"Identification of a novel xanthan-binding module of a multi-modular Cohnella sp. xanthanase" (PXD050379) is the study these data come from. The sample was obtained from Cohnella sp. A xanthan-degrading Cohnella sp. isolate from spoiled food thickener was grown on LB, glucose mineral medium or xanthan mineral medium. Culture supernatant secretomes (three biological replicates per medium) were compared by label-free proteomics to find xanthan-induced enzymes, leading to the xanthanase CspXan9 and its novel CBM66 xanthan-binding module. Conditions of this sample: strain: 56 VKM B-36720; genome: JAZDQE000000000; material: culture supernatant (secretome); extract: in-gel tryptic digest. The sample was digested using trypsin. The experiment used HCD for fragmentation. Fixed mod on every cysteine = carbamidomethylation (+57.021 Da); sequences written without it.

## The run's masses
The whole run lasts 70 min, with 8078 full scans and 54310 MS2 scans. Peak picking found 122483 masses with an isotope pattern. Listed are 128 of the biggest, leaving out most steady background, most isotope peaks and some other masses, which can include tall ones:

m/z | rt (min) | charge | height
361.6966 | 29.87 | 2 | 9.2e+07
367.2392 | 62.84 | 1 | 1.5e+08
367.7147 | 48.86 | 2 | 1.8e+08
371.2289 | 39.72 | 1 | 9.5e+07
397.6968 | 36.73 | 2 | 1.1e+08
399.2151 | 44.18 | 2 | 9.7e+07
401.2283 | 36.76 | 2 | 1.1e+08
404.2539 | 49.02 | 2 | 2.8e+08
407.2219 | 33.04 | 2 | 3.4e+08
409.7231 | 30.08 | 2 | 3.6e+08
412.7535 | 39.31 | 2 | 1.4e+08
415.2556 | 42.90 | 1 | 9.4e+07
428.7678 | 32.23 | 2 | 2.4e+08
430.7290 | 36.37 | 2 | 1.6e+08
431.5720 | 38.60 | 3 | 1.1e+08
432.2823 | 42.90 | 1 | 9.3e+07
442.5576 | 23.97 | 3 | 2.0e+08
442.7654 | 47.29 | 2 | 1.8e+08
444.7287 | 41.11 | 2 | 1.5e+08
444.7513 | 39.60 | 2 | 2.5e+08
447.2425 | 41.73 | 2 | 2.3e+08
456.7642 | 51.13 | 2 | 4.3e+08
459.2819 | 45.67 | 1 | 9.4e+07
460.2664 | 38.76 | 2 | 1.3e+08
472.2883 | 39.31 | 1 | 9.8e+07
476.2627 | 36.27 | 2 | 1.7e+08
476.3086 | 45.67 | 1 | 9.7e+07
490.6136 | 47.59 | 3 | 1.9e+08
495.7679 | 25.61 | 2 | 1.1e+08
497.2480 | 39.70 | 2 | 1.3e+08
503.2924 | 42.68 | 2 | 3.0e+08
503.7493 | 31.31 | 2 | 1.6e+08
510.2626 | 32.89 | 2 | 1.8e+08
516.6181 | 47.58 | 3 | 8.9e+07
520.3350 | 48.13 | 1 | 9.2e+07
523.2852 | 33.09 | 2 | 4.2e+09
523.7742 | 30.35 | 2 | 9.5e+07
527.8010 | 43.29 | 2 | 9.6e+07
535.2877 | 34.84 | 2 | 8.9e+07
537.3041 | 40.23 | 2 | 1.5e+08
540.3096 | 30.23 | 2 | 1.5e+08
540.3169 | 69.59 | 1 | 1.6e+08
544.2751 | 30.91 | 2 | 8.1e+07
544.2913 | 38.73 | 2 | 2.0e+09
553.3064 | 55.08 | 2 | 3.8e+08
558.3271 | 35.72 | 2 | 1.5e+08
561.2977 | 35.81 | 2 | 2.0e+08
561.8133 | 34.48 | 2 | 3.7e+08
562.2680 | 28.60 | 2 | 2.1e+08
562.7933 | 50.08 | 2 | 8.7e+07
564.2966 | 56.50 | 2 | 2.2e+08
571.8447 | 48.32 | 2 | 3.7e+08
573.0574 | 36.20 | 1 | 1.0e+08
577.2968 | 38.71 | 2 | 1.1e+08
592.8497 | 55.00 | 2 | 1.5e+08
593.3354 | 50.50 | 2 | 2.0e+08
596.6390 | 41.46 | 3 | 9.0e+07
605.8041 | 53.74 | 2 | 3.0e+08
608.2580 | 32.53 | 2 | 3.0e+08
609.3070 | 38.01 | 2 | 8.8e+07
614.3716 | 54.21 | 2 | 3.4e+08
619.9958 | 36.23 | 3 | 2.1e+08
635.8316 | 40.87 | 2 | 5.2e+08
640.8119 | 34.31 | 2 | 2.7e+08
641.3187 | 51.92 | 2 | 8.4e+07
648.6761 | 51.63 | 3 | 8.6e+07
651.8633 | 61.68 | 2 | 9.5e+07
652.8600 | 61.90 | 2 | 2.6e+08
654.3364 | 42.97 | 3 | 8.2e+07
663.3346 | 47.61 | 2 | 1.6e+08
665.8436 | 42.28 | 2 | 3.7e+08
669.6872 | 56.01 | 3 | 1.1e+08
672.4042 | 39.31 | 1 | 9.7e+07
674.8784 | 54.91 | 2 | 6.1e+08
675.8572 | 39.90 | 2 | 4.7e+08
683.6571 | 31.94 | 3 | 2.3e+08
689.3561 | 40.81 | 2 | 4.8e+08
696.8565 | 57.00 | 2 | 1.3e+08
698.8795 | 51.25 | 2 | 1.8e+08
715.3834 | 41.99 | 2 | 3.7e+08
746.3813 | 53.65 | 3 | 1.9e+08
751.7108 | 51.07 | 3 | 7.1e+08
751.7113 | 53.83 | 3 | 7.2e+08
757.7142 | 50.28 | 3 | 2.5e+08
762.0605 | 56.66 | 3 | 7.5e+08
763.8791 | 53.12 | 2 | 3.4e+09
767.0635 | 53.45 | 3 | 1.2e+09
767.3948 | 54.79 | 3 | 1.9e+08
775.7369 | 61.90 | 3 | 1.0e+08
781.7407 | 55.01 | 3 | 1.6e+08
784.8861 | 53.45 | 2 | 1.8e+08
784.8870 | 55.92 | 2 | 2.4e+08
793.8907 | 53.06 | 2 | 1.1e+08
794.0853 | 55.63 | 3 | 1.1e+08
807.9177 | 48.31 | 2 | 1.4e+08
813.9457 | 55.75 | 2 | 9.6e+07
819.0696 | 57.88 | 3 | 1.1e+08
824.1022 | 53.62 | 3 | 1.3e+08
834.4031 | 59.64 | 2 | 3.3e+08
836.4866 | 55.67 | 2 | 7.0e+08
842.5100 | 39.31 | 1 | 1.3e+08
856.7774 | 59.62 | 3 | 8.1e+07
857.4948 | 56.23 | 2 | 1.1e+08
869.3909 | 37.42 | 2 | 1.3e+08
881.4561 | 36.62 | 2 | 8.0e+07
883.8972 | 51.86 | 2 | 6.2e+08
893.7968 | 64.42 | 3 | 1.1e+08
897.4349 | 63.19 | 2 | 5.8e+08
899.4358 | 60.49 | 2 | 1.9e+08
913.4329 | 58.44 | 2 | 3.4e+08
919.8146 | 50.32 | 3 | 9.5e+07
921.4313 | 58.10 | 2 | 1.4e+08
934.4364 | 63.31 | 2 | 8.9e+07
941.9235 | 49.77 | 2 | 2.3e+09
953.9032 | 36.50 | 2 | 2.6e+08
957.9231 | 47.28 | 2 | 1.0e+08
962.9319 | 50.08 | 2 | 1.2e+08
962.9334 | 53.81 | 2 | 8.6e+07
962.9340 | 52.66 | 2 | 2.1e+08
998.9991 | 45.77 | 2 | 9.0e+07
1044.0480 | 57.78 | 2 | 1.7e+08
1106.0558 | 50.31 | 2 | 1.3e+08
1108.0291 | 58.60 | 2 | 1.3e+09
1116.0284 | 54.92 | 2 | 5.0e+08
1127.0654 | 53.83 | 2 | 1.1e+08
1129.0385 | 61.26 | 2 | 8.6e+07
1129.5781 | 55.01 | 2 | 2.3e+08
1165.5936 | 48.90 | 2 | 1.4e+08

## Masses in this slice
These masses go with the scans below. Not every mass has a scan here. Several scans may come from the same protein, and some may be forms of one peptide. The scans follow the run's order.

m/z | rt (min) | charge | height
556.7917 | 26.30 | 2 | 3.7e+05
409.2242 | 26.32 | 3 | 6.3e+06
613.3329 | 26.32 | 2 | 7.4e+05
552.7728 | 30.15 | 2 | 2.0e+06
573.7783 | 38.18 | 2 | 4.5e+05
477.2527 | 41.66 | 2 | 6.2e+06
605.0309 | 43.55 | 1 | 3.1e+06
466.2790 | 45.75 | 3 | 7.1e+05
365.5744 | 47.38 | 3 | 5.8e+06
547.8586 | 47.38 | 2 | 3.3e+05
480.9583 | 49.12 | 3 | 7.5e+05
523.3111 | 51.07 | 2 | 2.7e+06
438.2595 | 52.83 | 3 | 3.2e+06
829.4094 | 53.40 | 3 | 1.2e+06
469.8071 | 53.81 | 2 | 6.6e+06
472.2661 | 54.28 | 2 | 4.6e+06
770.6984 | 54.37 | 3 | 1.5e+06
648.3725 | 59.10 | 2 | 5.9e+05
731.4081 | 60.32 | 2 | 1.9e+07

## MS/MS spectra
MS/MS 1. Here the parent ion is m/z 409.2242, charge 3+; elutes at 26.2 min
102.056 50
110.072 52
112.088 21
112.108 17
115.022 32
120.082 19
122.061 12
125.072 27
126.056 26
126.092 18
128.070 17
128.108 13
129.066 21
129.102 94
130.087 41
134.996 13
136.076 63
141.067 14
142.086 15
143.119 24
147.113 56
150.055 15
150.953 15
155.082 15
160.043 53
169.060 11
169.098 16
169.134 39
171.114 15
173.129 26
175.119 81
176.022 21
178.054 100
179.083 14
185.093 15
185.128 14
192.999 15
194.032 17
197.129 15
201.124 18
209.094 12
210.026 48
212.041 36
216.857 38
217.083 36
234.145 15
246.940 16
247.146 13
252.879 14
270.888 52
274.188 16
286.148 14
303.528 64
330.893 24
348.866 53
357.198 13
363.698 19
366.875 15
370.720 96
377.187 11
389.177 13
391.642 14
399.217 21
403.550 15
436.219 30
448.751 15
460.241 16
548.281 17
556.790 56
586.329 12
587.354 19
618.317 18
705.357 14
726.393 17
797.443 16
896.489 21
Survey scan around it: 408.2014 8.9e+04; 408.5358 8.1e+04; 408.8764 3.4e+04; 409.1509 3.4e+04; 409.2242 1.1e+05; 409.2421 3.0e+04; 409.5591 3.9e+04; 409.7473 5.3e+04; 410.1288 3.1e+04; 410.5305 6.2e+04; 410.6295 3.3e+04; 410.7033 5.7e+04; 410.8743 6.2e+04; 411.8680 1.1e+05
Peak labels:
m/z 129.102: y1-H2O
m/z 147.113: y1
m/z 556.790: y10++
m/z 110.072: immonium H
m/z 102.056: immonium E
m/z 130.087: y1-NH3
m/z 173.129: a2
m/z 896.489: y8
m/z 399.217: y7++
m/z 363.698: y6++
m/z 201.124: b2
m/z 726.393: y6
m/z 548.281: y10-NH3++
m/z 448.751: y8++
m/z 234.145: y2
m/z 403.550: precursor-NH3+++
Proposed sequence: ISEVAHNIQSK - very strong

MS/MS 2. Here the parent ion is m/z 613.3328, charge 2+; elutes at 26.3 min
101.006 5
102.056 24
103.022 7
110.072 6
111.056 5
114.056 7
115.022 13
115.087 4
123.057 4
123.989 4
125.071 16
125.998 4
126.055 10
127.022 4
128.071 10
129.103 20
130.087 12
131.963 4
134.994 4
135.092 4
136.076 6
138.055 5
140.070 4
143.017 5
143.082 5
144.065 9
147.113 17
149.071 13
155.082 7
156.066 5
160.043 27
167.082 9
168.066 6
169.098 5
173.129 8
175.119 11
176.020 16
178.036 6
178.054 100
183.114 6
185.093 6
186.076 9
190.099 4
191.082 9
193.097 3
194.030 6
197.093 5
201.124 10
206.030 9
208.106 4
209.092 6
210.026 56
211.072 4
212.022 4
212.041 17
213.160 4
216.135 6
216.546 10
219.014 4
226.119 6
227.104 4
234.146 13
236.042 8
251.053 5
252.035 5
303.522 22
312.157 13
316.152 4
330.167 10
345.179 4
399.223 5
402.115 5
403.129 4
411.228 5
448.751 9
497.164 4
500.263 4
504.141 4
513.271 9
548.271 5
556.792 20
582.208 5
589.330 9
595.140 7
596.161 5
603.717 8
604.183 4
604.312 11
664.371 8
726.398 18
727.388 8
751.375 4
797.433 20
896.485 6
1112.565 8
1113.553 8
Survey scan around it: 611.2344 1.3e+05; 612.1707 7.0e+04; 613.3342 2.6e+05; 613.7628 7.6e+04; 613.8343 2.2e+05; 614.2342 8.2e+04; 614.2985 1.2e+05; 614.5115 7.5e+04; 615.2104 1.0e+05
Same neutral mass as scan 1, in a different charge state and at about the same time. The peaks in common include that scan's b2, y1, y2, y6, y7++, y8, y8++ and y10++.
Peak labels:
m/z 102.056: immonium E
m/z 797.433: y7
m/z 556.792: y10++
m/z 129.103: y1-H2O
m/z 726.398: y6
m/z 147.113: y1
m/z 234.146: y2
m/z 312.157: b3-H2O
m/z 130.087: y1-NH3
m/z 201.124: b2
m/z 330.167: b3
m/z 589.330: y5
m/z 513.271: y9++
m/z 448.751: y8++
m/z 1112.565: y10
m/z 173.129: a2
m/z 110.072: immonium H
m/z 896.485: y8
m/z 183.114: b2-H2O
m/z 216.135: y2-H2O
m/z 399.223: y7++
m/z 411.228: b4-H2O
m/z 548.271: y10-NH3++
m/z 751.375: b7
m/z 316.152: SEV internal
m/z 345.179: y3-NH3
m/z 500.263: b5
Proposed sequence: ISEVAHNIQSK - very strong

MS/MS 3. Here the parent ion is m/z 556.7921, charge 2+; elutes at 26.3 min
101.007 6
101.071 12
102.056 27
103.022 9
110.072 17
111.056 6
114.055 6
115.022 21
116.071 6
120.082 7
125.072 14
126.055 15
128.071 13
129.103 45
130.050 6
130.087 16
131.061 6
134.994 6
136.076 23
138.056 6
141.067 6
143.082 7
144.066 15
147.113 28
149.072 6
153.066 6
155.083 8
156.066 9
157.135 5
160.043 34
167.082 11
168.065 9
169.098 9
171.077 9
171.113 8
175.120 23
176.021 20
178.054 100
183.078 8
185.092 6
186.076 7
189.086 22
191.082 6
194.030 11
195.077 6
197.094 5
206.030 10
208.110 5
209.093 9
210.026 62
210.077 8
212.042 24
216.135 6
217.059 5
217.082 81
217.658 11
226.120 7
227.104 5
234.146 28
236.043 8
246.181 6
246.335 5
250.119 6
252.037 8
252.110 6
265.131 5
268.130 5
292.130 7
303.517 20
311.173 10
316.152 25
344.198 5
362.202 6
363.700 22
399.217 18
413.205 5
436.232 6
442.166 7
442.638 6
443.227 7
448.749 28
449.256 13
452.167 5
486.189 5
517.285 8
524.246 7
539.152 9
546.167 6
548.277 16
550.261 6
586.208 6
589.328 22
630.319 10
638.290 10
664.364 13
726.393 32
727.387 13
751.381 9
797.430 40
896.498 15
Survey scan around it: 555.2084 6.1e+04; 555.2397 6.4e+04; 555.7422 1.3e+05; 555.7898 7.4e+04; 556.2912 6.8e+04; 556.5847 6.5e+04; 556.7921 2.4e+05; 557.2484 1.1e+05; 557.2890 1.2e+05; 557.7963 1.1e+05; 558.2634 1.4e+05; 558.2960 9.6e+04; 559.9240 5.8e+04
Against scan 1, the neutral mass is about 113.08 Da lighter. The two peak together, so the shorter may have broken off the longer in the ion source. Recurring here: scan 1's y1, y2, y6, y6++, y7++, y8 and y8++.
Peak labels:
m/z 217.082: b2
m/z 129.103: y1-H2O
m/z 797.430: y7
m/z 726.393: y6
m/z 448.749: y8++
m/z 234.146: y2
m/z 147.113: y1
m/z 102.056: immonium E
m/z 316.152: b3
m/z 589.328: y5
m/z 363.700: y6++
m/z 189.086: a2
m/z 399.217: y7++
m/z 110.072: immonium H
m/z 130.087: y1-NH3
m/z 548.277: precursor-NH3++
m/z 896.498: y8
m/z 101.071: immonium Q
m/z 638.290: b6
m/z 751.381: b7
m/z 524.246: b5
m/z 443.227: NIQS internal
m/z 216.135: y2-H2O
m/z 362.202: y3
m/z 436.232: AHNI internal
m/z 344.198: y3-H2O
Proposed sequence: SEVAHNIQSK - very strong

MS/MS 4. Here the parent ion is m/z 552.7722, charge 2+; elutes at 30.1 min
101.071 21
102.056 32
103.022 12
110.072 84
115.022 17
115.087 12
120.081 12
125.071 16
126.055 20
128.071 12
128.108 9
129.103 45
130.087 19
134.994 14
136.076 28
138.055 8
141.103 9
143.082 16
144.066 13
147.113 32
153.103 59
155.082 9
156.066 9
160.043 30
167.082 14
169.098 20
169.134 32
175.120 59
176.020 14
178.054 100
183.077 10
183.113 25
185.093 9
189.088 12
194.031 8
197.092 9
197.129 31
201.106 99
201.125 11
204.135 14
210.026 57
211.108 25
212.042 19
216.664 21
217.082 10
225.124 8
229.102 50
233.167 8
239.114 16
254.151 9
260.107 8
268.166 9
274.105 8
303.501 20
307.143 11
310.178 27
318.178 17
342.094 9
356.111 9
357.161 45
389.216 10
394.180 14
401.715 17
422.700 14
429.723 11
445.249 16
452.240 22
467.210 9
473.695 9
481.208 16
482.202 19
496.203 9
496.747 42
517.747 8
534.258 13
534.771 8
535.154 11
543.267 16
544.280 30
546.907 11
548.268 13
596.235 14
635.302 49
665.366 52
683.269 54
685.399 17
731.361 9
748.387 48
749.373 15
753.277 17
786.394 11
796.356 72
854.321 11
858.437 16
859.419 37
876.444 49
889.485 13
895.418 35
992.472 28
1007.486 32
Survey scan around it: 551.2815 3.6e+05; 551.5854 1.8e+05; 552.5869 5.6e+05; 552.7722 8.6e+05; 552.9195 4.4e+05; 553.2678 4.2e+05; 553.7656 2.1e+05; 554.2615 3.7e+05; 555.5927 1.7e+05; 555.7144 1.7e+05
Peak labels:
m/z 201.106: a2
m/z 229.102: b2
m/z 876.444: y8
m/z 635.302: y6
m/z 748.387: y7
m/z 357.161: b3
m/z 129.103: y1-H2O
m/z 859.419: y8-NH3
m/z 147.113: y1
m/z 102.056: immonium E
m/z 1007.486: y9
m/z 101.071: immonium Q
m/z 130.087: y1-NH3
m/z 318.178: y3
m/z 858.437: y8-H2O
m/z 204.135: y2
m/z 548.268: y5
m/z 429.723: y8-H2O++
m/z 731.361: y7-NH3
Proposed sequence: PMQLSTENGK - very strong

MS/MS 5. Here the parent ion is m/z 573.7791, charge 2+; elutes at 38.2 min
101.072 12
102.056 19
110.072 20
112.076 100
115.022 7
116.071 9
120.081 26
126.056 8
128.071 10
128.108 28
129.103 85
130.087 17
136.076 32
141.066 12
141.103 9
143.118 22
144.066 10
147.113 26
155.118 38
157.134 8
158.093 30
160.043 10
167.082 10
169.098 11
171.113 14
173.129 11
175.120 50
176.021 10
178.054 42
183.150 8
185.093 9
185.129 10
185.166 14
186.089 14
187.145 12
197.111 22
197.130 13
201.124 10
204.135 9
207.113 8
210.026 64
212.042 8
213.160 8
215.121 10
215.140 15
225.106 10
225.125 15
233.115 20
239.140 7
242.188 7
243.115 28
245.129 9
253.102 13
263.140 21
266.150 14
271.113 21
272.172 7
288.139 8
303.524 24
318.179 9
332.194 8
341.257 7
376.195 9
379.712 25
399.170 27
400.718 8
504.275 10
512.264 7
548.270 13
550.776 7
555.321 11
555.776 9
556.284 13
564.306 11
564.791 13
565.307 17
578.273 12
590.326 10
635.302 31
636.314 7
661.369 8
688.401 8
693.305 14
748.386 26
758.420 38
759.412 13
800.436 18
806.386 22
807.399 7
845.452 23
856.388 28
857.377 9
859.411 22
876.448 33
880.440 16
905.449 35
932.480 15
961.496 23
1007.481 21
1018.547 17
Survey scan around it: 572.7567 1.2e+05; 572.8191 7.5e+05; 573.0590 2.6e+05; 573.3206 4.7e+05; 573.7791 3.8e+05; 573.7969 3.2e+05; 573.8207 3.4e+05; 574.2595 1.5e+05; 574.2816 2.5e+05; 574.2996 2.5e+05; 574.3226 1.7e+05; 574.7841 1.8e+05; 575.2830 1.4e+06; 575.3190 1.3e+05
Against scan 4, this peptide measures about 42.01 Da heavier. The peaks in common include that scan's y1, y2, y3, y5, y6, y7, y8 and y9. Moved by the same mass: scan 4's b2 to 271.113, b3 to 399.170.
Peak labels:
m/z 112.076: a1
m/z 129.103: y1-H2O
m/z 876.448: y8
m/z 635.302: y6
m/z 243.115: a2
m/z 399.170: b3
m/z 748.386: y7
m/z 147.113: y1
m/z 859.411: y8-NH3
m/z 1007.481: y9
m/z 271.113: b2
m/z 102.056: immonium E
m/z 130.087: y1-NH3
m/z 253.102: b2-H2O
m/z 548.270: y5
m/z 101.072: immonium Q
m/z 318.179: y3
m/z 204.135: y2
Proposed sequence: (+42.01)-PMQLSTENGK - very strong

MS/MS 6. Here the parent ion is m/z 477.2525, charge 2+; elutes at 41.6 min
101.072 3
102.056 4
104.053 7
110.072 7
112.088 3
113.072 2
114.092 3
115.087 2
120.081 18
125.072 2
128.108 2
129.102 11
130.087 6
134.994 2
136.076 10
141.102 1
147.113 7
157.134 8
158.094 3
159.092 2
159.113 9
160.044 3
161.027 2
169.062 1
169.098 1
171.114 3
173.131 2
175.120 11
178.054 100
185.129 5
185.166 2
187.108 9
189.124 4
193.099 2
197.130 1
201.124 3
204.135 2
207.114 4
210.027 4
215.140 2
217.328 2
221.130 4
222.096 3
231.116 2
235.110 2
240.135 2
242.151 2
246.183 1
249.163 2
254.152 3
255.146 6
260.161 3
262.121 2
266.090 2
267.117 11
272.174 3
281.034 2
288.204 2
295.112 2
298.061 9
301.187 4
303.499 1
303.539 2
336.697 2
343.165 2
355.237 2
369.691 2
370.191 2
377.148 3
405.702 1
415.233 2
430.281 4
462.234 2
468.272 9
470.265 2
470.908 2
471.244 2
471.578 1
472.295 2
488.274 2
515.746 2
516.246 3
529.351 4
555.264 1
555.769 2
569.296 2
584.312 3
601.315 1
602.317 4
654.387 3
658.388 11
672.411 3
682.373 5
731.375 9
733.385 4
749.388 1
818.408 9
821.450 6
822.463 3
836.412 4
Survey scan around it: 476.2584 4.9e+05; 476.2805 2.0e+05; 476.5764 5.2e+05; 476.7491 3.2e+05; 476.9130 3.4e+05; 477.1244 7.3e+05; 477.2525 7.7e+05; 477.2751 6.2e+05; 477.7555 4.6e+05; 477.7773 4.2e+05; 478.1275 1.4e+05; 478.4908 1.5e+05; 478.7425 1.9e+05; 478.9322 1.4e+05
Peak labels:
m/z 267.117: a2
m/z 175.120: y1
m/z 658.388: y6
m/z 136.076: immonium Y
m/z 104.053: immonium M
m/z 821.450: y7
m/z 102.056: immonium E
m/z 529.351: y5
m/z 430.281: y4
m/z 158.094: y1-NH3
m/z 112.088: immonium R-NH3
m/z 295.112: b2
Proposed sequence: MYEVVGVR selected as M+1 - moderate

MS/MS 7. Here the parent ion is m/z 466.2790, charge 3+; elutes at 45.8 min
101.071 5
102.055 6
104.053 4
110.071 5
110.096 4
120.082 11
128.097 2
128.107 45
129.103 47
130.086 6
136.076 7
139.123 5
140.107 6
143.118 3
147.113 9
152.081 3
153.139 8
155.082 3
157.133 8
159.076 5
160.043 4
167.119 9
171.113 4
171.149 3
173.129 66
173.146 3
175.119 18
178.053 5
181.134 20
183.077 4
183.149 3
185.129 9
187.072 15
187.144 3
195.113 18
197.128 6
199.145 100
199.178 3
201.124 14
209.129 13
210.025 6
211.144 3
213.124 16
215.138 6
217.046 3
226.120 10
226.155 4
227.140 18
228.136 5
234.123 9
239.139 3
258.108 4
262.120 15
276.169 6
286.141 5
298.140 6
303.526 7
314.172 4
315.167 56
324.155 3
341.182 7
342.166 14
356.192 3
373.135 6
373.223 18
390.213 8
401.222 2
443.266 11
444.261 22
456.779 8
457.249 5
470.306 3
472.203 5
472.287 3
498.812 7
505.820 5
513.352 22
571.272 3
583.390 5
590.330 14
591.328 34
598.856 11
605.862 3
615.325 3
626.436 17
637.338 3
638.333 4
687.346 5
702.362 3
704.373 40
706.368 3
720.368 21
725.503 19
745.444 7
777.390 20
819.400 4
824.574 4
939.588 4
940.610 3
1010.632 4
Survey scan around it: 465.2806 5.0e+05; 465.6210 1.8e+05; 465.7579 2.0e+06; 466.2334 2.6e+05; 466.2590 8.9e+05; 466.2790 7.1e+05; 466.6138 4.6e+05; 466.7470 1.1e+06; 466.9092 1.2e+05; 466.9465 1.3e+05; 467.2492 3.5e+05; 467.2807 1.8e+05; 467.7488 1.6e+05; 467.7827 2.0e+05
Peak labels:
m/z 173.129: a2
m/z 513.352: y4
m/z 725.503: y6
m/z 175.119: y1
m/z 626.436: y5
m/z 201.124: b2
m/z 598.856: y11++
m/z 102.055: immonium E
m/z 505.820: y9++
m/z 1010.632: y9
m/z 824.574: y7
m/z 470.306: y8++
Proposed sequence: TVGEADVVLPLKR - very strong

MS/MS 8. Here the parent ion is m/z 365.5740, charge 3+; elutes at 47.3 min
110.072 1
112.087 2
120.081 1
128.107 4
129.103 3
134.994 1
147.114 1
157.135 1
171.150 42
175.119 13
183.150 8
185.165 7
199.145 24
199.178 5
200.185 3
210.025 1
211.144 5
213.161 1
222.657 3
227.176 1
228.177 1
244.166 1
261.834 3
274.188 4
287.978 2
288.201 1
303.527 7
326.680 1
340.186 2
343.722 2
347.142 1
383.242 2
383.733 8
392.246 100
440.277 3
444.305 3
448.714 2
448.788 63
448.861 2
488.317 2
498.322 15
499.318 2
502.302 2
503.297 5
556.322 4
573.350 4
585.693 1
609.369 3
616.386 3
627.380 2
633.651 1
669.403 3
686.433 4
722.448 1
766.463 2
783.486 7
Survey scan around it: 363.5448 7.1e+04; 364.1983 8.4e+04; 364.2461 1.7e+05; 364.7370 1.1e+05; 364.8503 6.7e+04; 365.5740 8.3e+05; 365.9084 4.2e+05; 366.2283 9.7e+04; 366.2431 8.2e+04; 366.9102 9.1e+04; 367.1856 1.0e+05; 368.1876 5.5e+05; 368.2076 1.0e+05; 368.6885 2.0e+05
Peak labels:
m/z 392.246: y6++
m/z 448.788: y7++
m/z 171.150: a2
m/z 199.145: b2
m/z 498.322: y8++
m/z 175.119: y1
m/z 383.733: y6-NH3++
m/z 183.150: IP-CO internal
m/z 783.486: y6
m/z 185.165: VI-CO internal
m/z 211.144: IP internal
m/z 556.322: y4-NH3
m/z 686.433: y5
m/z 573.350: y4
m/z 444.305: y3
m/z 222.657: y3++
m/z 440.277: y7-NH3++
m/z 669.403: y5-NH3
m/z 261.834: y6+++
m/z 383.242: y6-H2O++
m/z 112.087: immonium R-NH3
m/z 340.186: PIE internal
m/z 766.463: y6-NH3
m/z 343.722: y5++
m/z 213.161: VI internal
Proposed sequence: VVIPIELRR - very strong

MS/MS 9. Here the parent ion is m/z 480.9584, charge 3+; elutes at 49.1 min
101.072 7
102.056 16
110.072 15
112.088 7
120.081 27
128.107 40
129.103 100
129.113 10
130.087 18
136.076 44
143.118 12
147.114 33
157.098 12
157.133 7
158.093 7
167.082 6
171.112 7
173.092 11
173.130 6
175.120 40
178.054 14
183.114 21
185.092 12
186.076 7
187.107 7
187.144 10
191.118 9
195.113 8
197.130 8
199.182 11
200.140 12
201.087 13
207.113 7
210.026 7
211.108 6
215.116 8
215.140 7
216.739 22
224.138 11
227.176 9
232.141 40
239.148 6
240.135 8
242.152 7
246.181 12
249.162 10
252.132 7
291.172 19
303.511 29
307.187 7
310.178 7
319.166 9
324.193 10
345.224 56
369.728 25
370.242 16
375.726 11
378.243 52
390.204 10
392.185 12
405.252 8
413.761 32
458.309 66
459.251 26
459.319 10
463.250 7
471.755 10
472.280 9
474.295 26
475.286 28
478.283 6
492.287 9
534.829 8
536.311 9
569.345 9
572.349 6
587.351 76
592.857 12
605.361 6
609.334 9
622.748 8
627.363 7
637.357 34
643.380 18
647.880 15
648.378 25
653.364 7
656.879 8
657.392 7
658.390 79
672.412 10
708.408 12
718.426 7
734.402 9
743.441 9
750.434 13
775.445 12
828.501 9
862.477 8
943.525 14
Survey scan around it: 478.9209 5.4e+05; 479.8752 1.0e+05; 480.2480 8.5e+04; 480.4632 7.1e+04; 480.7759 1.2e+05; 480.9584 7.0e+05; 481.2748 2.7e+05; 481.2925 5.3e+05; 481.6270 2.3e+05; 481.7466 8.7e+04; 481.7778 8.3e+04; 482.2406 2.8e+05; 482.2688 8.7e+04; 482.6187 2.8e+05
Peak labels:
m/z 658.390: y6
m/z 587.351: y5
m/z 458.309: y4
m/z 345.224: y3
m/z 232.141: y2
m/z 175.120: y1
m/z 475.286: precursor-NH3+++
m/z 120.081: b2-H2O++
m/z 648.378: y12-NH3++
m/z 370.242: b3
m/z 102.056: immonium E
m/z 647.880: y12-H2O++
m/z 943.525: y9
m/z 592.857: y11++
m/z 129.113: immonium R
m/z 828.501: y8
m/z 536.311: y10++
m/z 492.287: b9++
m/z 569.345: y5-H2O
m/z 240.135: b2-NH3
m/z 215.116: y2-NH3
m/z 656.879: y12++
m/z 307.187: b5++
m/z 242.152: GIA internal
m/z 463.250: y9-H2O++
m/z 112.088: immonium R-NH3
m/z 653.364: b6-NH3
m/z 101.072: immonium Q
m/z 158.093: y1-NH3
m/z 239.148: b2-H2O
m/z 605.361: b11++
Proposed sequence: KQLKDGIAELLGR - very strong

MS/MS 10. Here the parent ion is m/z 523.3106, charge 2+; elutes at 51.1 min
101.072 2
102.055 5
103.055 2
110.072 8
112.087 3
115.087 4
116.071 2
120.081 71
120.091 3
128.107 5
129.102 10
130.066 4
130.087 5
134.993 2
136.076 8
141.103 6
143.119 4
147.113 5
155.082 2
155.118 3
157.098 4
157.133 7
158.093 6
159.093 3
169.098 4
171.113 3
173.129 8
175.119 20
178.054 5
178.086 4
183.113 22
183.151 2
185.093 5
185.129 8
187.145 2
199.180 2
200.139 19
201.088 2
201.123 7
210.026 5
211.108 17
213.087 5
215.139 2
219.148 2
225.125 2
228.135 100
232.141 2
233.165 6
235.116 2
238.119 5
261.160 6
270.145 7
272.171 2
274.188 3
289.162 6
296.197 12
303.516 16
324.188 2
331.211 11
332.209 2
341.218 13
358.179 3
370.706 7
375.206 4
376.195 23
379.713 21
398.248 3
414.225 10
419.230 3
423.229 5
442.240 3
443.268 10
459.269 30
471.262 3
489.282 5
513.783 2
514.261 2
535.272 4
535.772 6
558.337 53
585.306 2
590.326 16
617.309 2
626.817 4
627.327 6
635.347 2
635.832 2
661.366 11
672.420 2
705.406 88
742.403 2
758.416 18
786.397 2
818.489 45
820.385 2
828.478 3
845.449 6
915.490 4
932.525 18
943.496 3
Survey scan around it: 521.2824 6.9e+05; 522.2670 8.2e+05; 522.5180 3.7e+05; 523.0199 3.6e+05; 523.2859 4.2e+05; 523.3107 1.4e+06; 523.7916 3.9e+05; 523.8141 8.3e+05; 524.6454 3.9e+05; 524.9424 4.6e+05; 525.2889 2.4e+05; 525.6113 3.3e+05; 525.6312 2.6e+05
Peak labels:
m/z 228.135: b2
m/z 705.406: y6
m/z 120.081: immonium F
m/z 558.337: y5
m/z 818.489: y7
m/z 459.269: y4
m/z 175.119: y1
m/z 200.139: a2
m/z 932.525: y8
m/z 211.108: b2-NH3
m/z 341.218: b3
m/z 331.211: y3
m/z 129.102: GV-CO internal
m/z 233.165: IF-CO internal
m/z 261.160: IF internal
m/z 158.093: y1-NH3
m/z 375.206: NIF internal
m/z 157.098: GV internal
m/z 274.188: y2
m/z 112.087: immonium R-NH3
m/z 442.240: y4-NH3
m/z 471.262: b4-NH3
m/z 101.072: immonium Q
Proposed sequence: LNIFVQGVR - very strong
Apparently also in the isolation window: LSSPATLNSR, charge 2, m/z 523.29; its peaks: b2 201.123, y3 376.195, y4 489.282, y5 590.326, y6 661.366, y7 758.416, y8 845.449

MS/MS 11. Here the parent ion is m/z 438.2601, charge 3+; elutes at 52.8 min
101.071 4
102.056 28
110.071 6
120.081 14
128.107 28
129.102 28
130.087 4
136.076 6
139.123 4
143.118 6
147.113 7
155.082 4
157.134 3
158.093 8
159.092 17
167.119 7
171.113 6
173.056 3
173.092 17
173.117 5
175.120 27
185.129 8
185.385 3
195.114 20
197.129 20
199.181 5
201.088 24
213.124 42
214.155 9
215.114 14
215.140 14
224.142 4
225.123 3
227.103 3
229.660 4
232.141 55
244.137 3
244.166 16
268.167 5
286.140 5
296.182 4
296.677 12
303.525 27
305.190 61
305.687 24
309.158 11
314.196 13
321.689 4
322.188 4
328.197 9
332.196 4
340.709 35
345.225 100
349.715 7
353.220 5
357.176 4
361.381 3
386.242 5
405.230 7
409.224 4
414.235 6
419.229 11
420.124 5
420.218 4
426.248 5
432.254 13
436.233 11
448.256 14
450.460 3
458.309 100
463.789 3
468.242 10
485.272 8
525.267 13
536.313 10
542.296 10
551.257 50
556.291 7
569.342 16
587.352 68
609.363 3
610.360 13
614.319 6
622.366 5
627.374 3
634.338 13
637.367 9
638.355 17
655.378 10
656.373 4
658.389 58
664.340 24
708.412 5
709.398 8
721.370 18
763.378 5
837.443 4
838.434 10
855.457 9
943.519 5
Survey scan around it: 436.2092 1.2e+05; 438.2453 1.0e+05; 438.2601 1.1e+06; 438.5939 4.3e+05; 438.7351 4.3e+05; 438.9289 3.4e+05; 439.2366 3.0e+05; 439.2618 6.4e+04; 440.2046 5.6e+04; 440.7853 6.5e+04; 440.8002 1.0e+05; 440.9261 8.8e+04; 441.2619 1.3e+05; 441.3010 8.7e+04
Relative to scan 9, the neutral mass is about 128.09 Da lighter. Shared peaks include scan 9's y1, y2, y3, y4, y5, y6, y9 and y10++.
Peak labels:
m/z 458.309: y4
m/z 345.225: y3
m/z 587.352: y5
m/z 658.389: y6
m/z 232.141: y2
m/z 102.056: immonium E
m/z 175.120: y1
m/z 201.088: AE internal
m/z 638.355: b6-NH3
m/z 173.092: AE-CO internal
m/z 569.342: y5-H2O
m/z 215.114: y2-NH3
m/z 432.254: precursor-H2O+++
m/z 525.267: b5-NH3
m/z 419.229: b8-H2O++
m/z 838.434: b8-NH3
m/z 655.378: b6
m/z 536.313: y10++
m/z 468.242: b4-NH3
m/z 542.296: b5
m/z 328.197: b6++
m/z 637.367: b6-H2O
m/z 214.155: a2
m/z 855.457: b8
m/z 158.093: y1-NH3
m/z 185.129: IA internal
m/z 485.272: b4
m/z 143.118: GI-CO internal
m/z 171.113: GI internal
m/z 414.235: LKDG internal
m/z 173.117: y3++
m/z 943.519: y9
m/z 353.220: b3-NH3
m/z 286.140: DGI internal
m/z 708.412: b7-H2O
m/z 386.242: y7++
m/z 101.071: a1
m/z 837.443: b8-H2O
m/z 229.660: y4++
m/z 224.142: b2-H2O
m/z 357.176: DGIA internal
m/z 225.123: b2-NH3
m/z 157.134: IA-CO internal
m/z 173.056: DG internal
Proposed sequence: QLKDGIAELLGR - very strong

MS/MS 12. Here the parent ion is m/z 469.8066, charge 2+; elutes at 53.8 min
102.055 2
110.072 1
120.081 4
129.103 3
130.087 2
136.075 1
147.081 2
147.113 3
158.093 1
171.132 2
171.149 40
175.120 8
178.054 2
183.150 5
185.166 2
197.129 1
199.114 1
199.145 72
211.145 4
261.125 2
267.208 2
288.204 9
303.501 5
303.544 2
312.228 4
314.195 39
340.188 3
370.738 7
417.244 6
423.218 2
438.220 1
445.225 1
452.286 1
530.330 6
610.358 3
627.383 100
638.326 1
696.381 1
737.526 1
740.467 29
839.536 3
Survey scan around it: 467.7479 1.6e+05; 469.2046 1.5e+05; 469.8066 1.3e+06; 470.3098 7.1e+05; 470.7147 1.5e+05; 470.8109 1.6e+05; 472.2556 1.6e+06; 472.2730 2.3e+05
Relative to scan 8, the neutral mass is about 156.10 Da lighter. Shared peaks include scan 8's b2 and y1. Moved by the same mass, divided by the ion's charge: that scan's y3 to 288.204 (y2 here), y4 to 417.244 (y3 here), y5 to 530.330 (y4 here), y6 to 627.383 (y5 here), y6++ to 314.195 (y5++ here).
Peak labels:
m/z 627.383: y5
m/z 199.145: b2
m/z 171.149: a2
m/z 314.195: y5++
m/z 740.467: y6
m/z 288.204: y2
m/z 175.120: y1
m/z 370.738: y6++
m/z 530.330: y4
m/z 417.244: y3
m/z 183.150: IP-CO internal
m/z 211.145: IP internal
m/z 312.228: b3
m/z 340.188: PIE internal
m/z 610.358: y5-NH3
m/z 839.536: y7
m/z 102.055: immonium E
m/z 158.093: y1-NH3
Proposed sequence: VVIPIELR - very strong

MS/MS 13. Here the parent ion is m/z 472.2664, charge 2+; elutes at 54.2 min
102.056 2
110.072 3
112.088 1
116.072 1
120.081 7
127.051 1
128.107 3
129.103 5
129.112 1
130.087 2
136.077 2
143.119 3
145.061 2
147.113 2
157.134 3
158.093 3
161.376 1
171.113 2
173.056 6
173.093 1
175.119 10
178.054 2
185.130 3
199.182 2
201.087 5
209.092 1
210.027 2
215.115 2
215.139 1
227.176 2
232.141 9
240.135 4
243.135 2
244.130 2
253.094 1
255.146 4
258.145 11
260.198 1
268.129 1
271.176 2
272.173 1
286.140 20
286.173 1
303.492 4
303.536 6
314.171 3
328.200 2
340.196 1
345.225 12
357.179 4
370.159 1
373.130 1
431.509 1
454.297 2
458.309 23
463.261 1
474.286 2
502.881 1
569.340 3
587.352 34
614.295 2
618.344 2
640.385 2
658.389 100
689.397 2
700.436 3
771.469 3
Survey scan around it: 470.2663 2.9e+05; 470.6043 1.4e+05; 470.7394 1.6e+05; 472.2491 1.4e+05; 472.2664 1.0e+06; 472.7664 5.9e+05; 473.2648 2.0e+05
Compared with scan 11, this peptide measures about 369.24 Da lighter. The peaks in common include that scan's y1, y2, y3, y4, y5 and y6. Moved by the same mass: that scan's b5 to 173.056 (b2 here), b6 to 286.140 (b3 here).
Peak labels:
m/z 658.389: y6
m/z 587.352: y5
m/z 458.309: y4
m/z 286.140: b3
m/z 345.225: y3
m/z 258.145: a3
m/z 175.119: y1
m/z 232.141: y2
m/z 173.056: b2
m/z 201.087: AE internal
m/z 357.179: b4
m/z 314.171: IAE internal
m/z 771.469: y7
m/z 158.093: y1-NH3
m/z 185.130: IA internal
m/z 157.134: IA-CO internal
m/z 569.340: y5-H2O
m/z 143.119: GI-CO internal
m/z 145.061: a2
m/z 102.056: immonium E
m/z 243.135: EL internal
m/z 328.200: y3-NH3
m/z 640.385: y6-H2O
m/z 215.115: y2-NH3
m/z 199.182: LL-CO internal
m/z 171.113: GI internal
m/z 227.176: LL internal
m/z 173.093: AE-CO internal
m/z 463.261: precursor-H2O++
m/z 215.139: EL-CO internal
m/z 268.129: b3-H2O
m/z 129.112: immonium R
m/z 112.088: immonium R-NH3
Proposed sequence: DGIAELLGR - very strong

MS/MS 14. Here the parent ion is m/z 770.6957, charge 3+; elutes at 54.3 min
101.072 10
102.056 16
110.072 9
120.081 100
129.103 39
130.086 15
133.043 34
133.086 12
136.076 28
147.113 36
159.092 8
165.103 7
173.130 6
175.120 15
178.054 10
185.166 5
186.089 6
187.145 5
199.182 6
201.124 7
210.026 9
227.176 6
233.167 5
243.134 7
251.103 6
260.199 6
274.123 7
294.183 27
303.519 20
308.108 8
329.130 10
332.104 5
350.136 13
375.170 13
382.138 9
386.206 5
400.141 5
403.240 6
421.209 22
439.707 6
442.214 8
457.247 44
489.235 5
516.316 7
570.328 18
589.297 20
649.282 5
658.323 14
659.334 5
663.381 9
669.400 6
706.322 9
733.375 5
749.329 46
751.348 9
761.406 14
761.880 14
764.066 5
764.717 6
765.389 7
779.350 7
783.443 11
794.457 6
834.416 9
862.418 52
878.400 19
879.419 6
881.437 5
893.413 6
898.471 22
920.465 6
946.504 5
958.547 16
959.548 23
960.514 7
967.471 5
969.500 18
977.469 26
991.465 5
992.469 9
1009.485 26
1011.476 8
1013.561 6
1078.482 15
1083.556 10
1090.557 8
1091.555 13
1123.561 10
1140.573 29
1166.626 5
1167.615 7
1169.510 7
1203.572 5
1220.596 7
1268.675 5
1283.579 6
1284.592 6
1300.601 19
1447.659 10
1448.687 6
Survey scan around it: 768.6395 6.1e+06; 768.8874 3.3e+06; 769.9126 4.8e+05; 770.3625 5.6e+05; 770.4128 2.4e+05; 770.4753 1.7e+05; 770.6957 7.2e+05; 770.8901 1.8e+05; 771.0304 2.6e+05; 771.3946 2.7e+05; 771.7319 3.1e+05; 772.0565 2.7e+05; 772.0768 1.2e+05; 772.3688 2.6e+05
Peak labels:
m/z 120.081: immonium F
m/z 862.418: b7
m/z 749.329: b6
m/z 457.247: y3
m/z 129.103: y1-H2O
m/z 147.113: y1
m/z 133.043: immonium C(cam)
m/z 1140.573: y10
m/z 136.076: immonium Y
m/z 294.183: y2
m/z 1009.485: b8
m/z 898.471: y7
m/z 421.209: b3
m/z 589.297: b5
m/z 1300.601: y11
m/z 570.328: y4
m/z 969.500: y8
m/z 102.056: immonium E
m/z 130.086: y1-NH3
m/z 375.170: b6++
m/z 783.443: y6
m/z 329.130: PAC internal
m/z 1083.556: y9
m/z 1447.659: y12
m/z 834.416: a7
m/z 992.469: b8-NH3
m/z 442.214: PACI internal
m/z 308.108: FC internal
m/z 1169.510: b9
m/z 274.123: CI internal
m/z 1284.592: y11-NH3 iso1
m/z 669.400: y5
m/z 186.089: NA internal
m/z 1283.579: y11-NH3
m/z 991.465: b8-H2O
m/z 881.437: y7-NH3
m/z 332.104: CGN internal
Proposed sequence: KYEPACIFCGNADNVIYFK selected as M+1 - very strong

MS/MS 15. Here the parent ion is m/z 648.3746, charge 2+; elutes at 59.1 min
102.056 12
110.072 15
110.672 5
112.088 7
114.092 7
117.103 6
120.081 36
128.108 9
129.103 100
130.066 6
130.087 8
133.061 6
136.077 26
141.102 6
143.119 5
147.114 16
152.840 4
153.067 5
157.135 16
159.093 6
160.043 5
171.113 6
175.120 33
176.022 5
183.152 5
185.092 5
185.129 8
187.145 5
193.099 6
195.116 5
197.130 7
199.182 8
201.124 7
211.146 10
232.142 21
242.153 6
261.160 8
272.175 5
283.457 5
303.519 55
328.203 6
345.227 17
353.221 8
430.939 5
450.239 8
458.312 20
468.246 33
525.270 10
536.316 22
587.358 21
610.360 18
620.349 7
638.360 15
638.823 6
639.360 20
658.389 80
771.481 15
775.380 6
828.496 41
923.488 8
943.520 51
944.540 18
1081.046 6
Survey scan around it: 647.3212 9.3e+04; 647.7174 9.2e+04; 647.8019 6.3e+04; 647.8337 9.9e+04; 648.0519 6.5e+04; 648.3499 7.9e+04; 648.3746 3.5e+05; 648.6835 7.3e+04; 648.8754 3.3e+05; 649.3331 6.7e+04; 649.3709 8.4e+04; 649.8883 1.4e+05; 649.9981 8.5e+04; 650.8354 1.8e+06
Relative to scan 11, the neutral mass is about 17.02 Da lighter. The peaks in common include scan 11's y1, y2, y3, y4, y5, y6, y9 and y10++. Moved by the same mass: that scan's b4 to 468.246, b5 to 525.270, b6 to 638.360.
Peak labels:
m/z 658.389: y6
m/z 943.520: y9
m/z 828.496: y8
m/z 175.120: y1
m/z 468.246: b4
m/z 536.316: y10++
m/z 587.358: y5
m/z 232.142: y2
m/z 458.312: y4
m/z 639.360: precursor-H2O++
m/z 610.360: a6
m/z 345.227: y3
m/z 157.135: IA-CO internal
m/z 638.360: b6
m/z 771.481: y7
m/z 102.056: immonium E
m/z 525.270: b5
m/z 353.221: b3
m/z 450.239: b4-H2O
m/z 185.129: IA internal
m/z 620.349: b6-H2O
m/z 112.088: immonium R-NH3
m/z 197.130: a2
m/z 171.113: GI internal
m/z 328.203: y3-NH3
m/z 242.153: GIA internal
m/z 143.119: GI-CO internal
Proposed sequence: (-17.03)-QLKDGIAELLGR - very strong

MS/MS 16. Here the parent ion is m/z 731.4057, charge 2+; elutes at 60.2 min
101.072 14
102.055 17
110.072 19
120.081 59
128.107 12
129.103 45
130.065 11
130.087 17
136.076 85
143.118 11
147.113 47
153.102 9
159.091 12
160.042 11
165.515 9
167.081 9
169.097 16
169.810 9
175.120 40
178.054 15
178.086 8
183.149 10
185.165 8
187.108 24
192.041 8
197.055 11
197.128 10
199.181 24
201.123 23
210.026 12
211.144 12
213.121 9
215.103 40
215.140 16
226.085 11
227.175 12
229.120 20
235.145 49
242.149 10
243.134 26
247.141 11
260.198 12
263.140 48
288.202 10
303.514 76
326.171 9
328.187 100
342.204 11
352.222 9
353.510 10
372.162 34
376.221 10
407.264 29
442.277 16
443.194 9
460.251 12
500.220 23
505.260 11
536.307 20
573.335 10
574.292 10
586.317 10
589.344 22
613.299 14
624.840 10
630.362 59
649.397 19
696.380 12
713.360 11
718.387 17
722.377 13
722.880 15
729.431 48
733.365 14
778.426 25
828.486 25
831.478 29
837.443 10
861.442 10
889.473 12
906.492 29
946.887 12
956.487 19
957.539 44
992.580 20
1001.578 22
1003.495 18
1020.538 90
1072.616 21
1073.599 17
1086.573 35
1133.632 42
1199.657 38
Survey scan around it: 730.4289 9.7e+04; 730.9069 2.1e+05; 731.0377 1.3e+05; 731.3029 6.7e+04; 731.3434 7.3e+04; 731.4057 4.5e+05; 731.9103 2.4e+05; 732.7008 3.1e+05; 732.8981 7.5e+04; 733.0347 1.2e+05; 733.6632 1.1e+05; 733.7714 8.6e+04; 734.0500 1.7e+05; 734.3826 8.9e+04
Peak labels:
m/z 136.076: immonium Y
m/z 630.362: y6
m/z 235.145: a2
m/z 263.140: b2
m/z 729.431: y7
m/z 957.539: y9
m/z 175.120: y1
m/z 1199.657: y11
m/z 1086.573: y10
m/z 828.486: y8
m/z 1073.599: b10
m/z 102.055: immonium E
m/z 722.880: precursor-NH3++
m/z 733.365: b6
m/z 889.473: b8
m/z 460.251: y4
m/z 342.204: VLE internal
m/z 505.260: b4
m/z 242.149: GIA internal
m/z 573.335: y5
m/z 376.221: b3
Proposed sequence: YVLEEVVGIAVDR - very strong
Apparently also in the isolation window: VDLLNQEIEFLK, charge 2, m/z 730.90; its peaks: y1 147.113, b2 215.103, y2 260.198, b3 328.187, y3 407.264, y4 536.307, y5 649.397, y7 906.492, y8 1020.538

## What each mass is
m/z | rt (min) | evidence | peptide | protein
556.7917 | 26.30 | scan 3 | SEVAHNIQSK | Asp23/Gls24 family envelope stress response protein (A0ABT6TJD5)
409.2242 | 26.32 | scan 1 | ISEVAHNIQSK | Asp23/Gls24 family envelope stress response protein (A0ABT6TJD5)
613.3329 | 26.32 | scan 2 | ISEVAHNIQSK | Asp23/Gls24 family envelope stress response protein (A0ABT6TJD5)
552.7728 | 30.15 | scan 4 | PMQLSTENGK | Asp23/Gls24 family envelope stress response protein (A0ABT6TJD5)
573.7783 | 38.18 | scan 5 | (+42.01)-PMQLSTENGK | Asp23/Gls24 family envelope stress response protein (A0ABT6TJD5)
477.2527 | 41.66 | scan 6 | MYEVVGVR selected as M+1 (uncertain) | Stage 0 sporulation family protein (A0ABT6TRG8), if the peptide is right
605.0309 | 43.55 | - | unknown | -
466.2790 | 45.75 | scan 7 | TVGEADVVLPLKR | Stage 0 sporulation family protein (A0ABT6TRG8)
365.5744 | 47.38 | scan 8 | VVIPIELRR | AbrB/MazE/SpoVT family DNA-binding domain-containing protein (A0ABT6TU58)
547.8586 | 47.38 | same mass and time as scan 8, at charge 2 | VVIPIELRR | AbrB/MazE/SpoVT family DNA-binding domain-containing protein (A0ABT6TU58)
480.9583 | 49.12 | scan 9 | KQLKDGIAELLGR | Asp23/Gls24 family envelope stress response protein (A0ABT6TJD5)
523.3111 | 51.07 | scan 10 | LNIFVQGVR | Asp23/Gls24 family envelope stress response protein (A0ABT6TJD5)
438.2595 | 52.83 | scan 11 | QLKDGIAELLGR | Asp23/Gls24 family envelope stress response protein (A0ABT6TJD5)
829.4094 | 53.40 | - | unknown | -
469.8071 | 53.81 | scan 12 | VVIPIELR | AbrB/MazE/SpoVT family DNA-binding domain-containing protein (A0ABT6TU58)
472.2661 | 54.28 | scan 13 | DGIAELLGR | Asp23/Gls24 family envelope stress response protein (A0ABT6TJD5)
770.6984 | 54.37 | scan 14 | KYEPACIFCGNADNVIYFK selected as M+1 | AbrB/MazE/SpoVT family DNA-binding domain-containing protein (A0ABT6TU58)
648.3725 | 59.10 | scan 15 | (-17.03)-QLKDGIAELLGR | Asp23/Gls24 family envelope stress response protein (A0ABT6TJD5)
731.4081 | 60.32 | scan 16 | YVLEEVVGIAVDR | Asp23/Gls24 family envelope stress response protein (A0ABT6TJD5)

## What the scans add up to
- Scans 1, 2, 3, 4, 5, 9, 10, 11, 13, 15 and 16: 8 peptides of Asp23/Gls24 family envelope stress response protein (KB449_15605, A0ABT6TJD5, Cohnella hashimotonis). These scans cover residues 2-11, 40-52, 82-92 and 95-116 of its 119 residues.
- Scans 8, 12 and 14: 3 peptides of AbrB/MazE/SpoVT family DNA-binding domain-containing protein (KB449_31165, A0ABT6TU58, Cohnella hashimotonis). These scans cover residues 17-25 and 48-66 of its 82 residues.